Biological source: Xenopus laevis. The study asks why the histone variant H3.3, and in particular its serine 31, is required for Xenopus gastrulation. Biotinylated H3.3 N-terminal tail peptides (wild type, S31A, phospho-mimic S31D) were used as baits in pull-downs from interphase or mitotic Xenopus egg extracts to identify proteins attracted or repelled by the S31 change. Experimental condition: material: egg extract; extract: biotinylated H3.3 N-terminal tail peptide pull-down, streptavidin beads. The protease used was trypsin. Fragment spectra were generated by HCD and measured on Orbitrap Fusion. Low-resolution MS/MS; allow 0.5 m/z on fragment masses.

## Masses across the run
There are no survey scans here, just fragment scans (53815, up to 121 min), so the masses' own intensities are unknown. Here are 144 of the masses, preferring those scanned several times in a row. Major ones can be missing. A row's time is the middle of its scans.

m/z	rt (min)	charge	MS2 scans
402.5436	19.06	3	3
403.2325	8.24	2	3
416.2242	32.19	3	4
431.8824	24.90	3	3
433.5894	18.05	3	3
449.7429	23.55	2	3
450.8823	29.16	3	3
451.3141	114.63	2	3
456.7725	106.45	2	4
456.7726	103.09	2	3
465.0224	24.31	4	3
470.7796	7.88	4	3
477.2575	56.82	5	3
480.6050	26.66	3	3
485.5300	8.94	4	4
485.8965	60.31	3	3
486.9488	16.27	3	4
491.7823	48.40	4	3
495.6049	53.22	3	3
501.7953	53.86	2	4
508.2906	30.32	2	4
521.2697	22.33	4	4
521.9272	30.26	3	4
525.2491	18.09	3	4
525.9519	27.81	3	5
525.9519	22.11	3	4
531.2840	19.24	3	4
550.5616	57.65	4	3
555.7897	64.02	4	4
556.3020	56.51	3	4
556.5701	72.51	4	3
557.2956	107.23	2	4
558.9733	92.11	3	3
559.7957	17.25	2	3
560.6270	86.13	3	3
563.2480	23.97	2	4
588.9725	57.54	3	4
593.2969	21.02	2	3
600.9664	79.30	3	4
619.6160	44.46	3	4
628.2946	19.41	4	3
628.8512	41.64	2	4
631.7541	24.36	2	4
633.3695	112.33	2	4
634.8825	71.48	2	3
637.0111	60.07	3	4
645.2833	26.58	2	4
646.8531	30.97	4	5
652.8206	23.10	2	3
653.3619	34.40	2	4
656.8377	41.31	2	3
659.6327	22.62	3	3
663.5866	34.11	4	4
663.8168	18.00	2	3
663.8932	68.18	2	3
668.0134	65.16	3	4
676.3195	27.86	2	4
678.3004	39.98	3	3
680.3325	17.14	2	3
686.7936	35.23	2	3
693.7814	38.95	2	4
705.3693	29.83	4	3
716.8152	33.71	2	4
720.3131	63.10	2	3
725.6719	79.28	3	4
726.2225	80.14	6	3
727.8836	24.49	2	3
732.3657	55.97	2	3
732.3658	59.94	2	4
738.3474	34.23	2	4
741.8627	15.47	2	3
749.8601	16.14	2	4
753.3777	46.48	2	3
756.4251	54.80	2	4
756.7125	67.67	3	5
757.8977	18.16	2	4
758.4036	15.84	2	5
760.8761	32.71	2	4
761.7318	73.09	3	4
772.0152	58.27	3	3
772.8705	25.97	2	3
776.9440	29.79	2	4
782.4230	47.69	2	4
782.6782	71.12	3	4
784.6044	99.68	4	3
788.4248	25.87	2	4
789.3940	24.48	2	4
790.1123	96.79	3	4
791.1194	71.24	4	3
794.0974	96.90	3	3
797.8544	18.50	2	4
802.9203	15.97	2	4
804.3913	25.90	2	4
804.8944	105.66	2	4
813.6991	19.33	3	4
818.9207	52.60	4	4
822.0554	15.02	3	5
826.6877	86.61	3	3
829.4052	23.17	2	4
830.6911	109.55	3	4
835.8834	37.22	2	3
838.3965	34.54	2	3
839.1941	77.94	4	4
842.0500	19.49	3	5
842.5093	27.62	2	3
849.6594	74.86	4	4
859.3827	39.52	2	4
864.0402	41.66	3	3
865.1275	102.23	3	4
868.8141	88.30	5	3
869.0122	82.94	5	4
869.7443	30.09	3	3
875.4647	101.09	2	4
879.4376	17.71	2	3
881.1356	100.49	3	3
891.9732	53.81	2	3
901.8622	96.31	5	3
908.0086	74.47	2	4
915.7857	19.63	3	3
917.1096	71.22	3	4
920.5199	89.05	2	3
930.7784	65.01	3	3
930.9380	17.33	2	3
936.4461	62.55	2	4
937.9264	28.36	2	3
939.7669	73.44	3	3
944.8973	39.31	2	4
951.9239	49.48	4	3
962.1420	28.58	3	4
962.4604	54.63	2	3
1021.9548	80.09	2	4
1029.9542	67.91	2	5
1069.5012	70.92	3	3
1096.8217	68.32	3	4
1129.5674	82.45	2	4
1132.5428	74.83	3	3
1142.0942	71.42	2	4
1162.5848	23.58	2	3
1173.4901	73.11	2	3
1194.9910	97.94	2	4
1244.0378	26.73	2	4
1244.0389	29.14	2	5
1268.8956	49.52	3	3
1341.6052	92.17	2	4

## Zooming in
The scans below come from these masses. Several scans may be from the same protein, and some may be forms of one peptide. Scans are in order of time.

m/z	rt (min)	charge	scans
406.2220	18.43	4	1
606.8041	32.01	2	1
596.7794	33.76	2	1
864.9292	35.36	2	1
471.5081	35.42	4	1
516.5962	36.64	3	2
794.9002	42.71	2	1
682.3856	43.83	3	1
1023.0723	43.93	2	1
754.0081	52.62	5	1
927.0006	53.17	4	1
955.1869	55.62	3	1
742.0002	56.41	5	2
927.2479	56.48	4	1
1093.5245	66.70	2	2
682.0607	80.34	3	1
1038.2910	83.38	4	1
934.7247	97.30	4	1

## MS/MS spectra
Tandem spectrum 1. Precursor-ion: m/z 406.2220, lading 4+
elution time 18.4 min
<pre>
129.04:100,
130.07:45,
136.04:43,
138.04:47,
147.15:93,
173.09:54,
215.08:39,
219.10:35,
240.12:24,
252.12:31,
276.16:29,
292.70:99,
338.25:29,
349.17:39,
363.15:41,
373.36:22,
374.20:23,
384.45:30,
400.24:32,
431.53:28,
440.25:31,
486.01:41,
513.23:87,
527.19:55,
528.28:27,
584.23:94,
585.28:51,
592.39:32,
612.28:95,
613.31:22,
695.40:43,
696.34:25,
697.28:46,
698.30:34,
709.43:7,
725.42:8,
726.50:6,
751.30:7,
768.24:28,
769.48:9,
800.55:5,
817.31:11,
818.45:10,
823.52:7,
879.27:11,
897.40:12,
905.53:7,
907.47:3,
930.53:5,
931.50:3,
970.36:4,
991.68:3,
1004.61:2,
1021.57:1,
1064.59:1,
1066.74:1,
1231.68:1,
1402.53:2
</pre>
Leading candidate: AIRDGVIEAGINHEK, very strong, 98%
Source protein: 26S proteasome non-ATPase regulatory subunit 3 (XELAEV_18043155mg, A0A974H2J6)
Fragment annotation: 129.04 (y1-H2O), 147.15 (y1), 276.16 (y2), 349.17 (y6++), 363.15 (b7++), 384.45 (y7++), 513.23 (b5), 527.19 (y4), 584.23 (y11++), 612.28 (b6), 613.31 (b6 M+1), 697.28 (y6), 725.42 (b7), 751.30 (y7-NH3), 768.24 (y7), 897.40 (y8), 907.47 (b9-H2O)

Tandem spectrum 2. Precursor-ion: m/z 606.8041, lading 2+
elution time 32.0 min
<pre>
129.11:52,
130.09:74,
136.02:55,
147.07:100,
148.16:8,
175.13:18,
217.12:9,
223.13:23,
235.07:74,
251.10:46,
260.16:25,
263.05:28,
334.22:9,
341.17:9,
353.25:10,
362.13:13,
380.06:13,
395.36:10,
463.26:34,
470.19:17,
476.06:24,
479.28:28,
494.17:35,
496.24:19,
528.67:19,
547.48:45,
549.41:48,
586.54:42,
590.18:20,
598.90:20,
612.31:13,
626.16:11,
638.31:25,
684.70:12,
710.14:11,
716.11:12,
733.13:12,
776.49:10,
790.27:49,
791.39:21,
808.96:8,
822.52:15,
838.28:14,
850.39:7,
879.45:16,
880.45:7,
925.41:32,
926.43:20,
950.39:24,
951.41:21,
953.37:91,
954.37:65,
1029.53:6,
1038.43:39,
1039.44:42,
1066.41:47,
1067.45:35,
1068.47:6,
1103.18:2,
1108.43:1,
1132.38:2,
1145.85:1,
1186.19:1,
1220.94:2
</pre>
Leading candidate: no peptide assigned

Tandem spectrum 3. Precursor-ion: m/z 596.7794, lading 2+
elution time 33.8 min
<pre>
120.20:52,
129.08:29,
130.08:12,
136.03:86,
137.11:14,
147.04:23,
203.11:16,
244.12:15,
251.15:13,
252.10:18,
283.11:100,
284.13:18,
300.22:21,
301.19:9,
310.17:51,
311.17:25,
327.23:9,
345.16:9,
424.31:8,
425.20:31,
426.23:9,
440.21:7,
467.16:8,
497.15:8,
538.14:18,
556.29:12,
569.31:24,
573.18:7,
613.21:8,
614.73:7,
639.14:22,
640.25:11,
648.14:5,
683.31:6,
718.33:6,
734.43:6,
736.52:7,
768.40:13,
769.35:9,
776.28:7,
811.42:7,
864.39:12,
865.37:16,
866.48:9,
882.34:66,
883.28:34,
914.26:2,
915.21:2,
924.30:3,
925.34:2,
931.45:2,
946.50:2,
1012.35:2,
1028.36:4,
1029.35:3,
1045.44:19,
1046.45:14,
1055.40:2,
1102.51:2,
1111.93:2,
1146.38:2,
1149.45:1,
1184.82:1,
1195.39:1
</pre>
Leading candidate: FYNETIDYK, very strong, 99%
Source protein: Cytochrome c oxidase subunit NDUFA4 (ndufa4.L, Q6GQ91)
Fragment annotation: 129.08 (y1-H2O), 136.03 (imm. Y), 147.04 (y1), 283.11 (a2), 310.17 (y2), 311.17 (b2), 425.20 (y3 or b3), 538.14 (y4), 768.40 (y6 or b6), 864.39 (y7-H2O), 865.37 (b7-H2O or y7-NH3), 882.34 (y7), 1045.44 (y8), 1046.45 (b8)

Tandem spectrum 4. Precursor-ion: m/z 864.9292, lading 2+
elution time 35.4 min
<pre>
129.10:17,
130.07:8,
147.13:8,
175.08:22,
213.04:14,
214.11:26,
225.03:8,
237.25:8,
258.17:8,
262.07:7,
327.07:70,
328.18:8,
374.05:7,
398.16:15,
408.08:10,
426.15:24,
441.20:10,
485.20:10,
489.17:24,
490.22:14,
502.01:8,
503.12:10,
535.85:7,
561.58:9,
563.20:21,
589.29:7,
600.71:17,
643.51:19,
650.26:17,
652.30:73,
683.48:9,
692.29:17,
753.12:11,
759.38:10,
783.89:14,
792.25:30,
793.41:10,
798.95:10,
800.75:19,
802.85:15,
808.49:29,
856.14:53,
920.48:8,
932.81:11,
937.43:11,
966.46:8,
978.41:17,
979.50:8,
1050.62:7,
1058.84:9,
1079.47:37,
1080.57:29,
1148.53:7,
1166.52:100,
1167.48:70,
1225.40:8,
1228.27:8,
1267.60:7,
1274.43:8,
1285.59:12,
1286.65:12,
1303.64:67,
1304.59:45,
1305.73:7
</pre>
Leading candidate: [+42.0106]-AVNVHSTSVTSDNLSR, very strong, 99%
Source protein: Microtubule-associated protein RP/EB family member 1 (mapre1.S, Q8UW77)
Fragment annotation: 175.08 (y1), 213.04 (b2), 262.07 (y2), 327.07 (b3), 398.16 (a4), 408.08 (b4-H2O), 426.15 (b4), 489.17 (y4), 563.20 (b5), 650.26 (b6), 652.30 (y12++), 792.25 (y7), 793.41 (y7 M+1), 808.49 (y15++), 856.14 (parent-H2O++), 920.48 (b9-NH3), 937.43 (b9), 978.41 (y9), 979.50 (y9 M+1), 1079.47 (y10), 1080.57 (y10 M+1), 1148.53 (y11-H2O), 1166.52 (y11), 1167.48 (y11 M+1), 1285.59 (y12-H2O), 1303.64 (y12), 1304.59 (y12 M+1)

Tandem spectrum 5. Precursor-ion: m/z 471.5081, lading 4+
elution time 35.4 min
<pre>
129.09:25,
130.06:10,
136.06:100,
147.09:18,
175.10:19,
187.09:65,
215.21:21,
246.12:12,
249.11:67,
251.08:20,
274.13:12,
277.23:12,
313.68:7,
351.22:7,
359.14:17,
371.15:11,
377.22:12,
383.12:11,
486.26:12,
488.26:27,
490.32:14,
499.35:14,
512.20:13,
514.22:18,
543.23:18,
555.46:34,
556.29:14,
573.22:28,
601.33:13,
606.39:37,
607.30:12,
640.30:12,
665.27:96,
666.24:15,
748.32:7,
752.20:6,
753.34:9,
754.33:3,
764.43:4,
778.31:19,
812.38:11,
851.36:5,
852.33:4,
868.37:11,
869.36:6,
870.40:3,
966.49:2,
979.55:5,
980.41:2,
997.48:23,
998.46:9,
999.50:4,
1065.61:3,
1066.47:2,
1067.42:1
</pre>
Leading candidate: KELDSVTLEDIKEHVK, very strong, 99%
Source protein: 26S proteasome non-ATPase regulatory subunit 3 (XELAEV_18043155mg, A0A974H2J6)
Fragment annotation: 129.09 (y1-H2O), 147.09 (y1), 246.12 (y2), 371.15 (b3), 377.22 (y6++), 383.12 (y3), 486.26 (b4), 490.32 (y8-H2O++), 499.35 (y8++ or b9-H2O++), 512.20 (y4), 555.46 (y9++), 573.22 (b5), 606.39 (y10++), 640.30 (y5), 753.34 (y6), 754.33 (y6 M+1), 851.36 (y7-NH3), 868.37 (y7), 869.36 (y7 M+1), 979.55 (y8-H2O), 980.41 (y8-H2O M+1), 997.48 (y8), 998.46 (y8 M+1)

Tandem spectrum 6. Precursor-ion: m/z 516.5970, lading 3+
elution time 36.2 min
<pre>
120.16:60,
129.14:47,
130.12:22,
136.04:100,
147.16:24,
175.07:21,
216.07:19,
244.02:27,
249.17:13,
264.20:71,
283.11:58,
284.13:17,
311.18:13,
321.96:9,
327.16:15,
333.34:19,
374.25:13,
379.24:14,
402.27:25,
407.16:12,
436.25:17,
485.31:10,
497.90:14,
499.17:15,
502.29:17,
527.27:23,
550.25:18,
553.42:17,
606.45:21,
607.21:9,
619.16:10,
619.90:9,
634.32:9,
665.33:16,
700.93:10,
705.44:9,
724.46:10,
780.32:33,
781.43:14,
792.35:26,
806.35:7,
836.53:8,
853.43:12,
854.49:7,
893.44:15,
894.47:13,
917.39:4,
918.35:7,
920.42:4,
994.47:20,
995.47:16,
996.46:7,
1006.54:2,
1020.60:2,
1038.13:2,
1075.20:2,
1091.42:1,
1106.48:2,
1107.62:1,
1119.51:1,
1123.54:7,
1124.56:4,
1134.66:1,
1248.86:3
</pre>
Relative to scan 3, this peptide measures about 355.22 Da heavier. Recurring here: scan 3's b2 and y1. Moved by the same mass: scan 3's y2 to 665.33 (y5 here), y4 to 893.44 (y7 here).
Leading candidate: FYNETIDYKNLK, very strong, 99%
Source protein: a variant or close relative of Cytochrome c oxidase subunit NDUFA4 (ndufa4.L, Q6GQ91)
Fragment annotation: 120.16 (imm. F), 129.14 (y1-H2O), 136.04 (imm. Y), 147.16 (y1), 283.11 (a2), 311.18 (b2), 333.34 (y5++), 374.25 (y3), 407.16 (b3-H2O or y10-H2O+++), 485.31 (y4-NH3), 497.90 (y8++), 502.29 (y4), 553.42 (y9-H2O++), 619.16 (y10++), 665.33 (y5), 700.93 (y11++), 780.32 (y6), 781.43 (y6 M+1), 893.44 (y7), 994.47 (y8), 995.47 (y8 M+1), 1123.54 (y9), 1124.56 (y9 M+1)

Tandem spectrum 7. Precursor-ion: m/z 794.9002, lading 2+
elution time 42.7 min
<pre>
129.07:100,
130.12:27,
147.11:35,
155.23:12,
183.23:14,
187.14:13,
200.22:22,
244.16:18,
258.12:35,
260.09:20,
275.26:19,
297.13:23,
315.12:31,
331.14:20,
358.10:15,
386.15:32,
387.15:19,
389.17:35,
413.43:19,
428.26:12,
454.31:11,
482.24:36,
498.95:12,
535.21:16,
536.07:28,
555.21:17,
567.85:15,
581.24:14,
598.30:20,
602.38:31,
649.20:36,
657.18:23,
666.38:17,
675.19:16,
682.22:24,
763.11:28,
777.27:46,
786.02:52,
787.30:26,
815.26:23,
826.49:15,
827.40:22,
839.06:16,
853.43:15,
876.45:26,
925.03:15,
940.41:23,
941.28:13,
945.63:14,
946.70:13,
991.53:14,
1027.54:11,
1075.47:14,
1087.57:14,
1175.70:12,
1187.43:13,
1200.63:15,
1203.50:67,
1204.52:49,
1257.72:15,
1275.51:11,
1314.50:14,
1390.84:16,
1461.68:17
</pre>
Leading candidate: KADAPDDLNFLNQK, very strong, 99%
Source protein: Eukaryotic translation initiation factor 2 subunit 2 (eif2s2.S, Q3KQE0)
Fragment annotation: 129.07 (y1-H2O), 147.11 (y1), 200.22 (b2), 258.12 (y2-NH3), 275.26 (y2), 297.13 (b3-H2O), 315.12 (b3), 358.10 (a4), 386.15 (b4), 389.17 (y3), 581.24 (b6-NH3), 598.30 (b6), 602.38 (y10++), 649.20 (y5), 786.02 (parent-H2O++), 826.49 (b8), 876.45 (y7), 940.41 (b9), 941.28 (b9 M+1), 991.53 (y8), 1087.57 (b10), 1200.63 (b11), 1203.50 (y10), 1204.52 (y10 M+1), 1314.50 (b12)

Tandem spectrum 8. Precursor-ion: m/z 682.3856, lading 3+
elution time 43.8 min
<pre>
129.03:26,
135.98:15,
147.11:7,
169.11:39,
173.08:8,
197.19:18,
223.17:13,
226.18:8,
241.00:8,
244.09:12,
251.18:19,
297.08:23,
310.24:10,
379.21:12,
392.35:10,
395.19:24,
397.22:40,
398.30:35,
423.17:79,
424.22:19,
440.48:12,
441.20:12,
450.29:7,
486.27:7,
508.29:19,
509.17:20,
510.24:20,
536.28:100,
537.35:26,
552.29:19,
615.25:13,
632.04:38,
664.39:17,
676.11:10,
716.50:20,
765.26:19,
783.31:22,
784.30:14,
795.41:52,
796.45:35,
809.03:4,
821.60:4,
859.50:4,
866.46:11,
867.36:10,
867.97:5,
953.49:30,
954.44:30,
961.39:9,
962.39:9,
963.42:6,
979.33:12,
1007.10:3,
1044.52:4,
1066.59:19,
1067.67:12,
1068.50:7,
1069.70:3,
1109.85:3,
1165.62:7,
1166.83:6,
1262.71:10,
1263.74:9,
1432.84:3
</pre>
Leading candidate: QGQETAPAPVLSAPVLNKPK, very strong, 99%
Source protein: Microtubule-associated protein RP/EB family member 1 (mapre1.S, Q8UW77)
Fragment annotation: 129.03 (y1-H2O), 147.11 (y1), 169.11 (b2-NH3), 226.18 (y2-H2O), 244.09 (y2), 297.08 (b3-NH3), 392.35 (b8++), 486.27 (y4), 615.25 (b6), 632.04 (y12++), 765.26 (b8-H2O), 783.31 (b8), 784.30 (b8 M+1), 795.41 (y7), 796.45 (y7 M+1), 866.46 (y8 or y17++), 953.49 (y9), 961.39 (b10-H2O), 979.33 (b10), 1066.59 (y10), 1067.67 (y10 M+1), 1165.62 (y11), 1262.71 (y12), 1263.74 (y12 M+1)

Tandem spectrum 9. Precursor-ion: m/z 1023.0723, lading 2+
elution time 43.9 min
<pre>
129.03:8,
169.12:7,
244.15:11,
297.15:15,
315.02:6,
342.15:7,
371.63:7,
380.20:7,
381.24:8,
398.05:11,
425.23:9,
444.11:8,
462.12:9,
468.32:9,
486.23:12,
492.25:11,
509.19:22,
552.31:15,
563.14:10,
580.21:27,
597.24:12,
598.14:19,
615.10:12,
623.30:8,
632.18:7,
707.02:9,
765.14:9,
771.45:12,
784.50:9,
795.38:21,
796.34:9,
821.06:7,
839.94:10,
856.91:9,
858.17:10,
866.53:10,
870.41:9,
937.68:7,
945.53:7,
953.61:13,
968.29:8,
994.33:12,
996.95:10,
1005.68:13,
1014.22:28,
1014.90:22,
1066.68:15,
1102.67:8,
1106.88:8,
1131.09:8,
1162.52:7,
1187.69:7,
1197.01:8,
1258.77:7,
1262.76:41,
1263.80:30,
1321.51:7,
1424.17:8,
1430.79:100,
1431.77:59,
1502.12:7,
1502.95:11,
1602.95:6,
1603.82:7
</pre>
The same neutral mass as scan 8, at another charge and at about the same time. Recurring here: that scan's b6, y2, y4, y7, y9, y10, y12 and y12++.
Leading candidate: QGQETAPAPVLSAPVLNKPK, very strong, 99%
Source protein: Microtubule-associated protein RP/EB family member 1 (mapre1.S, Q8UW77)
Fragment annotation: 129.03 (y1-H2O), 169.12 (b2-NH3), 244.15 (y2), 297.15 (b3-NH3), 425.23 (b4-H2O), 468.32 (y4-H2O), 486.23 (y4), 597.24 (b6-H2O), 598.14 (b6-NH3), 615.10 (b6), 632.18 (y12++), 707.02 (y14-H2O++), 765.14 (b8-H2O), 795.38 (y7), 796.34 (y7 M+1), 866.53 (y8), 953.61 (y9), 1014.22 (parent-H2O++), 1014.90 (parent-NH3++), 1066.68 (y10), 1162.52 (b12-NH3), 1262.76 (y12), 1263.80 (y12 M+1), 1430.79 (y14), 1431.77 (y14 M+1), 1502.12 (y15), 1602.95 (y16), 1603.82 (y16 M+1)

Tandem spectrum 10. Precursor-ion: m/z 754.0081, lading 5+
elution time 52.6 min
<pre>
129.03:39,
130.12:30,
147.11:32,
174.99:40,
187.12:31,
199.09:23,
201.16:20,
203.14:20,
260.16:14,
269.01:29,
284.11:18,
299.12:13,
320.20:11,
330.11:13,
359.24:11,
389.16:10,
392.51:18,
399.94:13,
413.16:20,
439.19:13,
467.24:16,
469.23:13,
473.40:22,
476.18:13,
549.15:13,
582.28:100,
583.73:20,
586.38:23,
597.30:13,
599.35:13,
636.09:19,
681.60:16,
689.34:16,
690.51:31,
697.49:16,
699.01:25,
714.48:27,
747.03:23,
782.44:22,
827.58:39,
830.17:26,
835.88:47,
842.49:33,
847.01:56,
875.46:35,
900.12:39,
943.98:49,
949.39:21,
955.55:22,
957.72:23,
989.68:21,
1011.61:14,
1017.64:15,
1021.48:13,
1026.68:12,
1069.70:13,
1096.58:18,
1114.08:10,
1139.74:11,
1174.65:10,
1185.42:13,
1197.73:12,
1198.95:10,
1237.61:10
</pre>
Leading candidate: TTVSNKPAQGISKKPATVGNGEDESAELIQQINVLK picked at isotope +1, strong, 85% or something else, very weak, 15%
Source protein: a variant or close relative of Microtubule-associated protein RP/EB family member 1 (mapre1.S, Q8UW77)
Fragment annotation: 129.03 (y1-H2O), 147.11 (y1), 174.99 (a2), 203.14 (b2), 260.16 (y2), 284.11 (b3-H2O), 359.24 (y3), 389.16 (b4), 473.40 (y4), 586.38 (y5), 599.35 (y10++), 714.48 (y6), 782.44 (b8-NH3), 842.49 (y7), 900.12 (b27+++), 955.55 (y8), 989.68 (y28+++), 1197.73 (y10)

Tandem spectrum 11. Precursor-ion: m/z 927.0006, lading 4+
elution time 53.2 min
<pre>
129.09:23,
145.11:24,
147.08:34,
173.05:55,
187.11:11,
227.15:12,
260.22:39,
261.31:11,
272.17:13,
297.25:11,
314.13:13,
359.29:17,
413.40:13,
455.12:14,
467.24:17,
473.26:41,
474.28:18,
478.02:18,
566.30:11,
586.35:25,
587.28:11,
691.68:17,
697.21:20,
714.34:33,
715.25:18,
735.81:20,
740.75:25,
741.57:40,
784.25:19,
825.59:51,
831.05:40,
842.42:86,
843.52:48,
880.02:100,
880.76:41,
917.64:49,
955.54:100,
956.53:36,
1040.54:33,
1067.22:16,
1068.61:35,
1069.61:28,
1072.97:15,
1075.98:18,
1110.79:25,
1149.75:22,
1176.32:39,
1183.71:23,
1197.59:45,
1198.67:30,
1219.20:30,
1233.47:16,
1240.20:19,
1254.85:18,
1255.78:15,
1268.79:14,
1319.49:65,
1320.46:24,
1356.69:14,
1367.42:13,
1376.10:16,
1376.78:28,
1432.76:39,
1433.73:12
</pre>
Leading candidate: TAVSNKPAQGIGKKPATVGNGEDESAELIQQINVLK, very strong, 99%
Source protein: Microtubule-associated protein RP/EB family member 1 (mapre1.S, Q8UW77)
Fragment annotation: 129.09 (y1-H2O), 145.11 (a2), 147.08 (y1), 173.05 (b2), 260.22 (y2), 272.17 (b3), 359.29 (y3), 455.12 (b5-H2O or y4-H2O), 473.26 (y4), 474.28 (y4 M+1), 586.35 (y5), 587.28 (y5 M+1), 714.34 (y6), 715.25 (y6 M+1), 784.25 (b24+++), 825.59 (b17++), 842.42 (y7), 843.52 (y7 M+1), 880.02 (b27+++ or y25+++), 955.54 (y8), 956.53 (y8 M+1), 1040.54 (b31+++), 1068.61 (y9), 1069.61 (y9 M+1), 1197.59 (y10), 1198.67 (y10 M+1), 1219.20 (b25++), 1254.85 (b26++), 1268.79 (y11), 1319.49 (b27++ or y25++), 1376.10 (y26++ or b28++)

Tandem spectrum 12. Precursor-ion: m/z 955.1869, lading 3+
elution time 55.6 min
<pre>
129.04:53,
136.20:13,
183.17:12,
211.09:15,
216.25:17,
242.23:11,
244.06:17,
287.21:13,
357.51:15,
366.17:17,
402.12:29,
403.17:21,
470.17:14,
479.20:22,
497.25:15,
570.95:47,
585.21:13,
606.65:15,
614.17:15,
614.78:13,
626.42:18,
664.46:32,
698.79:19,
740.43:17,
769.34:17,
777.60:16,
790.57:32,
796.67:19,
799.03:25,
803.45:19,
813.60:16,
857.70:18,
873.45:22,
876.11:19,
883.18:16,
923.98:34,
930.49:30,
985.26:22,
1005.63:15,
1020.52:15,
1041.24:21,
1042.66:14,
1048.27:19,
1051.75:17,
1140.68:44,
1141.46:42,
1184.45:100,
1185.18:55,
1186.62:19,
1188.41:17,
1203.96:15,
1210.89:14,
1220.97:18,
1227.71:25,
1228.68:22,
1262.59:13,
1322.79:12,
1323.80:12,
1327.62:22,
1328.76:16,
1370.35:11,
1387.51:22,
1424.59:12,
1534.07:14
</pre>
Leading candidate: ASKPLPPAPASDEYLVSPITGEKIPASK, strong, 90%
Source protein: Splicing factor 3A subunit 1 (sf3a1.L, Q6GPA9)
Fragment annotation: 129.04 (y1-H2O), 136.20 (imm. Y), 287.21 (b3), 366.17 (b4-H2O), 402.12 (y4), 479.20 (b5-H2O), 497.25 (b5), 570.95 (y11++), 626.42 (y6-NH3), 769.34 (b15++), 923.98 (y17++), 930.49 (y9 or b10), 1042.66 (y20-H2O++), 1051.75 (y20++), 1140.68 (y11), 1184.45 (y23++), 1227.71 (y12), 1228.68 (y12 M+1), 1424.59 (b14)

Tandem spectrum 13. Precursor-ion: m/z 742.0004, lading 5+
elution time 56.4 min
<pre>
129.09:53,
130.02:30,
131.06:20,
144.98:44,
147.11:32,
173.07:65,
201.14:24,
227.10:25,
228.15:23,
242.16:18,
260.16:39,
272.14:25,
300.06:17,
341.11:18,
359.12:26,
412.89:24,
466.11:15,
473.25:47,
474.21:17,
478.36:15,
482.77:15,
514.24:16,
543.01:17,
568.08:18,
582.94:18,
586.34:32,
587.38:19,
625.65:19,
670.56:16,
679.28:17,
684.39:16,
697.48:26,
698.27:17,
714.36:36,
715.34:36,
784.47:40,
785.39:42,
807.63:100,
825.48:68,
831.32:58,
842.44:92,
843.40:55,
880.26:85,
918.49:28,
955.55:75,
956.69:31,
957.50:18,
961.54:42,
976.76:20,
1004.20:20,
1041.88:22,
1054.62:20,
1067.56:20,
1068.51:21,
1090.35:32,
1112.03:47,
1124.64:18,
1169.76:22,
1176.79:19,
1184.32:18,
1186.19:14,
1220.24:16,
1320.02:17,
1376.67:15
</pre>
Compared with scan 11, the neutral mass is about 0.99 Da heavier. Shared peaks include scan 11's y1, y2, y4, y5, y6, y7, y8 and y9.
Leading candidate: TAVSNKPAQGIGKKPATVGN[+0.9840]GEDESAELIQQINVLK, strong, 90% or TAVSNKPAQGIGKKPATVGNGEDESAELIQQINVLK picked at isotope +1, very weak, 5%
Source protein: Microtubule-associated protein RP/EB family member 1 (mapre1.S, Q8UW77)
Fragment annotation (top candidate): 129.09 (y1-H2O), 144.98 (a2), 147.11 (y1), 173.07 (b2), 242.16 (y2-H2O), 260.16 (y2), 272.14 (b3), 341.11 (b4-H2O), 359.12 (b4), 473.25 (y4), 474.21 (y4 M+1), 586.34 (y5), 714.36 (y6), 784.47 (b24+++), 825.48 (b17++ or y7-NH3), 842.44 (y7), 843.40 (y7 M+1), 880.26 (b27+++), 955.55 (y8), 956.69 (y8 M+1), 1067.56 (b11), 1068.51 (y9), 1112.03 (b23++), 1124.64 (b12), 1320.02 (y25++ or b27++), 1376.67 (y26++ or b28++)

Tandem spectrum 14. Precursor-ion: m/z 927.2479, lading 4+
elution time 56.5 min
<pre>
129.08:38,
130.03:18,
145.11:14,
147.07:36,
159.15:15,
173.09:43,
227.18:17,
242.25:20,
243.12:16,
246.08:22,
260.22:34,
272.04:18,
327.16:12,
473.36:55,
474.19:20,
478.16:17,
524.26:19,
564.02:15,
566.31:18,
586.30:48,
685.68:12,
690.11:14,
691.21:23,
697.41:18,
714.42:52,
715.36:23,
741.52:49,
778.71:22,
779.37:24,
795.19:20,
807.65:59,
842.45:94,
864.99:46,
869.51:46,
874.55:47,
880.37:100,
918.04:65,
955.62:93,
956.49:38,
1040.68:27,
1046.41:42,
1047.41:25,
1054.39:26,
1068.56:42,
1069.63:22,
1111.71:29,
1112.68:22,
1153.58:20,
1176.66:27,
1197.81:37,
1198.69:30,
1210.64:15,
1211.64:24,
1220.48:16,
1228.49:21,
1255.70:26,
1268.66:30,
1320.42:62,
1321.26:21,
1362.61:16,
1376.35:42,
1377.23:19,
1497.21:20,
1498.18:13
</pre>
Leading candidate: TAVSN[+0.9840]KPAQGIGKKPATVGNGEDESAELIQQINVLK, weak, 40% or TAVSNKPAQGIGKKPATVGN[+0.9840]GEDESAELIQQINVLK, very weak, 35% or TAVSNKPAQ[+0.9840]GIGKKPATVGNGEDESAELIQQINVLK, very weak, 5% or something else, very weak, 20%
Source protein: Microtubule-associated protein RP/EB family member 1 (mapre1.S, Q8UW77), if the peptide is right
Fragment annotation (top candidate): 129.08 (y1-H2O), 145.11 (a2), 147.07 (y1), 173.09 (b2), 242.25 (y2-H2O), 260.22 (y2), 272.04 (b3), 473.36 (y4), 478.16 (b10++ or y8++), 586.30 (y5), 714.42 (y6), 715.36 (y6 M+1), 741.52 (b23+++), 842.45 (y7), 864.99 (y15++), 918.04 (y26+++ or b28+++), 955.62 (y8), 956.49 (y8 M+1), 1054.39 (b22++), 1068.56 (y9 or b11), 1111.71 (b23++), 1197.81 (y10), 1198.69 (y10 M+1), 1210.64 (b25-H2O++), 1268.66 (y11), 1376.35 (y26++ or b28++), 1497.21 (b30++)

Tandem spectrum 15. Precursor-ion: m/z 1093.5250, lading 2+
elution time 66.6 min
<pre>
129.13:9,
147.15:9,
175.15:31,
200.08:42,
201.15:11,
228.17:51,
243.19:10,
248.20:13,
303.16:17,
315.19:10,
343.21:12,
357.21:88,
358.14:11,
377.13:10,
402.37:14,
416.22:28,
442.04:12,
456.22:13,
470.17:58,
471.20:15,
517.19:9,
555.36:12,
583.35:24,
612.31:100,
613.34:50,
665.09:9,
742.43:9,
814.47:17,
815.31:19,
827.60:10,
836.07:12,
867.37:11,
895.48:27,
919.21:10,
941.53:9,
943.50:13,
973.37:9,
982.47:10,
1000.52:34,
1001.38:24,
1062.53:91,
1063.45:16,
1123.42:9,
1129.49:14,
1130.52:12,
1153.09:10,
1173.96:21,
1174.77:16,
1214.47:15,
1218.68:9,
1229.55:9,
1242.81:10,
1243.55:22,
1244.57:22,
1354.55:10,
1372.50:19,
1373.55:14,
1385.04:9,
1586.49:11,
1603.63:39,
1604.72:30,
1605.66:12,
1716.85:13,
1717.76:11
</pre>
Leading candidate: NIELICQENEGESDPVLQR, very strong, 99%
Source protein: Microtubule-associated protein RP/EB family member 1 (mapre1.S, Q8UW77)
Fragment annotation: 175.15 (y1), 200.08 (a2), 228.17 (b2), 303.16 (y2), 357.21 (b3), 358.14 (b3 M+1), 416.22 (y3), 470.17 (b4), 471.20 (b4 M+1), 555.36 (a5), 583.35 (b5), 612.31 (y5), 613.34 (y5 M+1), 814.47 (y7 or b7), 943.50 (y8 or b8), 982.47 (y9-H2O), 1000.52 (y9), 1001.38 (y9 M+1), 1129.49 (y10), 1130.52 (y10 M+1), 1243.55 (y11 or b11), 1354.55 (b12-H2O), 1372.50 (b12 or y12), 1603.63 (y14), 1604.72 (y14 M+1), 1716.85 (y15), 1717.76 (y15 M+1)

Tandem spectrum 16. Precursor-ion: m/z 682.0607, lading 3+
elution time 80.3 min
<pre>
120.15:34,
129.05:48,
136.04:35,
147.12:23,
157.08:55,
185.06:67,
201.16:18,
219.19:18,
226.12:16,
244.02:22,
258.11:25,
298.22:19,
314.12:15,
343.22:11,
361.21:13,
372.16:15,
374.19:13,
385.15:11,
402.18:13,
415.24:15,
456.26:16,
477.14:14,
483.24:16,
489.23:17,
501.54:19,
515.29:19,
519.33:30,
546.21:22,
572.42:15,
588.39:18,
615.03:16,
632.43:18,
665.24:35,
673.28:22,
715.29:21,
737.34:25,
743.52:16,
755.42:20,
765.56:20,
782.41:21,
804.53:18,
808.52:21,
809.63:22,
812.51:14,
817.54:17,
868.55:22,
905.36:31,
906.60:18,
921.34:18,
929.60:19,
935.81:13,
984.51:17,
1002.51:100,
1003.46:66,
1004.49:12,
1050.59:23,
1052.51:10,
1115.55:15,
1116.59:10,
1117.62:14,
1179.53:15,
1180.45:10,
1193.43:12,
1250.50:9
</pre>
Leading candidate: LALLEQNFLPTTDVKLTK, very strong, 99%
Source protein: 26S proteasome non-ATPase regulatory subunit 8 (psmd8.L, A2RV94)
Fragment annotation: 120.15 (imm. F), 129.05 (y1-H2O), 147.12 (y1), 157.08 (a2), 185.06 (b2), 298.22 (b3), 343.22 (y3-H2O), 361.21 (y3), 489.23 (y4), 588.39 (y5), 782.41 (b7), 804.53 (y7), 808.52 (y14-H2O++), 817.54 (y14++), 905.36 (y8), 929.60 (b8), 984.51 (y9-H2O), 1002.51 (y9), 1003.46 (y9 M+1), 1115.55 (y10), 1116.59 (y10 M+1)

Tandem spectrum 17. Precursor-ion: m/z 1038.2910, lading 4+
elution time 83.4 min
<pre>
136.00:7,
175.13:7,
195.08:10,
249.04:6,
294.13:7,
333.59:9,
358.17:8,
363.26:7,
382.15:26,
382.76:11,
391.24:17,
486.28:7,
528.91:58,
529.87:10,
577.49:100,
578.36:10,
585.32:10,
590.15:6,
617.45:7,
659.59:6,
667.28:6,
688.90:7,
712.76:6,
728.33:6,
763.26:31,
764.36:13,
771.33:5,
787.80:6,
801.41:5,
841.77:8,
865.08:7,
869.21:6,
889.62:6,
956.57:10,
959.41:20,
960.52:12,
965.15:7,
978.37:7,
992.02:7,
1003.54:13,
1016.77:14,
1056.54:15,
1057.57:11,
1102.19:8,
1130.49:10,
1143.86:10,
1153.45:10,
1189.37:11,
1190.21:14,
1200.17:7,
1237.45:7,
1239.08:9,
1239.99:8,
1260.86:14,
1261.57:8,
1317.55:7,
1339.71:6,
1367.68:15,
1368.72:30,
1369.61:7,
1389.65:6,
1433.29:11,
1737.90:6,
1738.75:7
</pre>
Leading candidate: VVSWLVSSEGSQPDSAPPATEVRPEPPPVPPPVPPPPAER picked at isotope +1, strong, 90%
Source protein: Segment polarity protein dishevelled homolog DVL-2-like isoform X1 (LOC108703580, A0A8J1MU08)
Fragment annotation: 175.13 (y1), 333.59 (y6++), 358.17 (y3-NH3), 382.15 (y7++), 528.91 (y10++), 577.49 (y11++), 585.32 (b5), 763.26 (y7), 764.36 (y7 M+1), 771.33 (b7), 959.41 (y9), 960.52 (y9 M+1), 1056.54 (y10), 1057.57 (y10 M+1), 1153.45 (y11), 1239.08 (b24++), 1260.86 (y24++)

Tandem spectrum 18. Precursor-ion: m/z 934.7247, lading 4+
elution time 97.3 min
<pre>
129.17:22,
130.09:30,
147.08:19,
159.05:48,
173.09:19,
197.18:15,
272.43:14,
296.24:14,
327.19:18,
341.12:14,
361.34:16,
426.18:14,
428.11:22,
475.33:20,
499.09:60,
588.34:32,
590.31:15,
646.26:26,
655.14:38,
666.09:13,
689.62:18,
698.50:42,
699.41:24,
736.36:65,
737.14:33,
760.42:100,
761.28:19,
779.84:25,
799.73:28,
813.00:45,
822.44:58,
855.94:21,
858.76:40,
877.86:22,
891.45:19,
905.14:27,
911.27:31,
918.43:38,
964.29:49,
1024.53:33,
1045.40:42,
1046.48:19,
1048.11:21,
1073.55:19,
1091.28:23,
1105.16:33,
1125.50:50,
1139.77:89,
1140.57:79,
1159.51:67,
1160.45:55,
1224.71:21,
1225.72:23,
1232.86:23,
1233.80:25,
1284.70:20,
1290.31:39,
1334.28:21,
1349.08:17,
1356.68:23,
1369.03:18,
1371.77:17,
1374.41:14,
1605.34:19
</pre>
Leading candidate: [+42.0106]-AVNVHSTSVTSDNLSRHDMLAWINESLQLNLTK, very strong, 98%
Source protein: Microtubule-associated protein RP/EB family member 1 (mapre1.S, Q8UW77)
Fragment annotation: 129.17 (y1-H2O), 147.08 (y1), 159.05 (imm. W), 327.19 (b3), 361.34 (y3), 426.18 (b4), 475.33 (y4), 588.34 (y5), 655.14 (b18+++), 736.36 (b20+++), 855.94 (b16++), 1045.40 (y9), 1046.48 (y9 M+1), 1125.50 (b11), 1139.77 (b21++), 1159.51 (y10), 1160.45 (y10 M+1), 1232.86 (b22++)

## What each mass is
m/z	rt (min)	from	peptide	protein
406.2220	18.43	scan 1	AIRDGVIEAGINHEK	26S proteasome non-ATPase regulatory subunit 3 (A0A974H2J6)
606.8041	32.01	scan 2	unassigned	-
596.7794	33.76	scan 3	FYNETIDYK	ndufa4.L
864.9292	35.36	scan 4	[+42.0106]-AVNVHSTSVTSDNLSR	mapre1.S
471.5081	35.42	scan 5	KELDSVTLEDIKEHVK	26S proteasome non-ATPase regulatory subunit 3 (A0A974H2J6)
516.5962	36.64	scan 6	FYNETIDYKNLK	a variant or close relative of ndufa4.L
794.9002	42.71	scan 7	KADAPDDLNFLNQK	eif2s2.S
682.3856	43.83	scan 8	QGQETAPAPVLSAPVLNKPK	mapre1.S
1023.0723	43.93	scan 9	QGQETAPAPVLSAPVLNKPK	mapre1.S
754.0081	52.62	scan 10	TTVSNKPAQGISKKPATVGNGEDESAELIQQINVLK picked at isotope +1	a variant or close relative of mapre1.S
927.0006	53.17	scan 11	TAVSNKPAQGIGKKPATVGNGEDESAELIQQINVLK	mapre1.S
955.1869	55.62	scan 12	ASKPLPPAPASDEYLVSPITGEKIPASK	sf3a1.L
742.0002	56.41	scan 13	TAVSNKPAQGIGKKPATVGN[+0.9840]GEDESAELIQQINVLK (modification uncertain)	mapre1.S
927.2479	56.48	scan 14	TAVSN[+0.9840]KPAQGIGKKPATVGNGEDESAELIQQINVLK (only a guess)	mapre1.S, if the peptide is right
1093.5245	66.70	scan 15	NIELICQENEGESDPVLQR	mapre1.S
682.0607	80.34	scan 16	LALLEQNFLPTTDVKLTK	psmd8.L
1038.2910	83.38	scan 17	VVSWLVSSEGSQPDSAPPATEVRPEPPPVPPPVPPPPAER picked at isotope +1	Segment polarity protein dishevelled homolog DVL-2-like isoform X1 (A0A8J1MU08)
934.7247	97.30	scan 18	[+42.0106]-AVNVHSTSVTSDNLSRHDMLAWINESLQLNLTK	mapre1.S

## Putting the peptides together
- Scans 1 and 5: 2 peptides of 26S proteasome non-ATPase regulatory subunit 3 (XELAEV_18043155mg, A0A974H2J6). These scans cover residues 78-93 and 454-468 of its 547 residues.
- Scans 3 and 6: 2 peptides of Cytochrome c oxidase subunit NDUFA4 (ndufa4.L, Q6GQ91) or of its close relatives.
- Scans 4, 8, 9, 10, 11, 13, 15 and 18: 6 peptides of Microtubule-associated protein RP/EB family member 1 (mapre1.S, Q8UW77) or of its close relatives. Scan 14 may belong here too.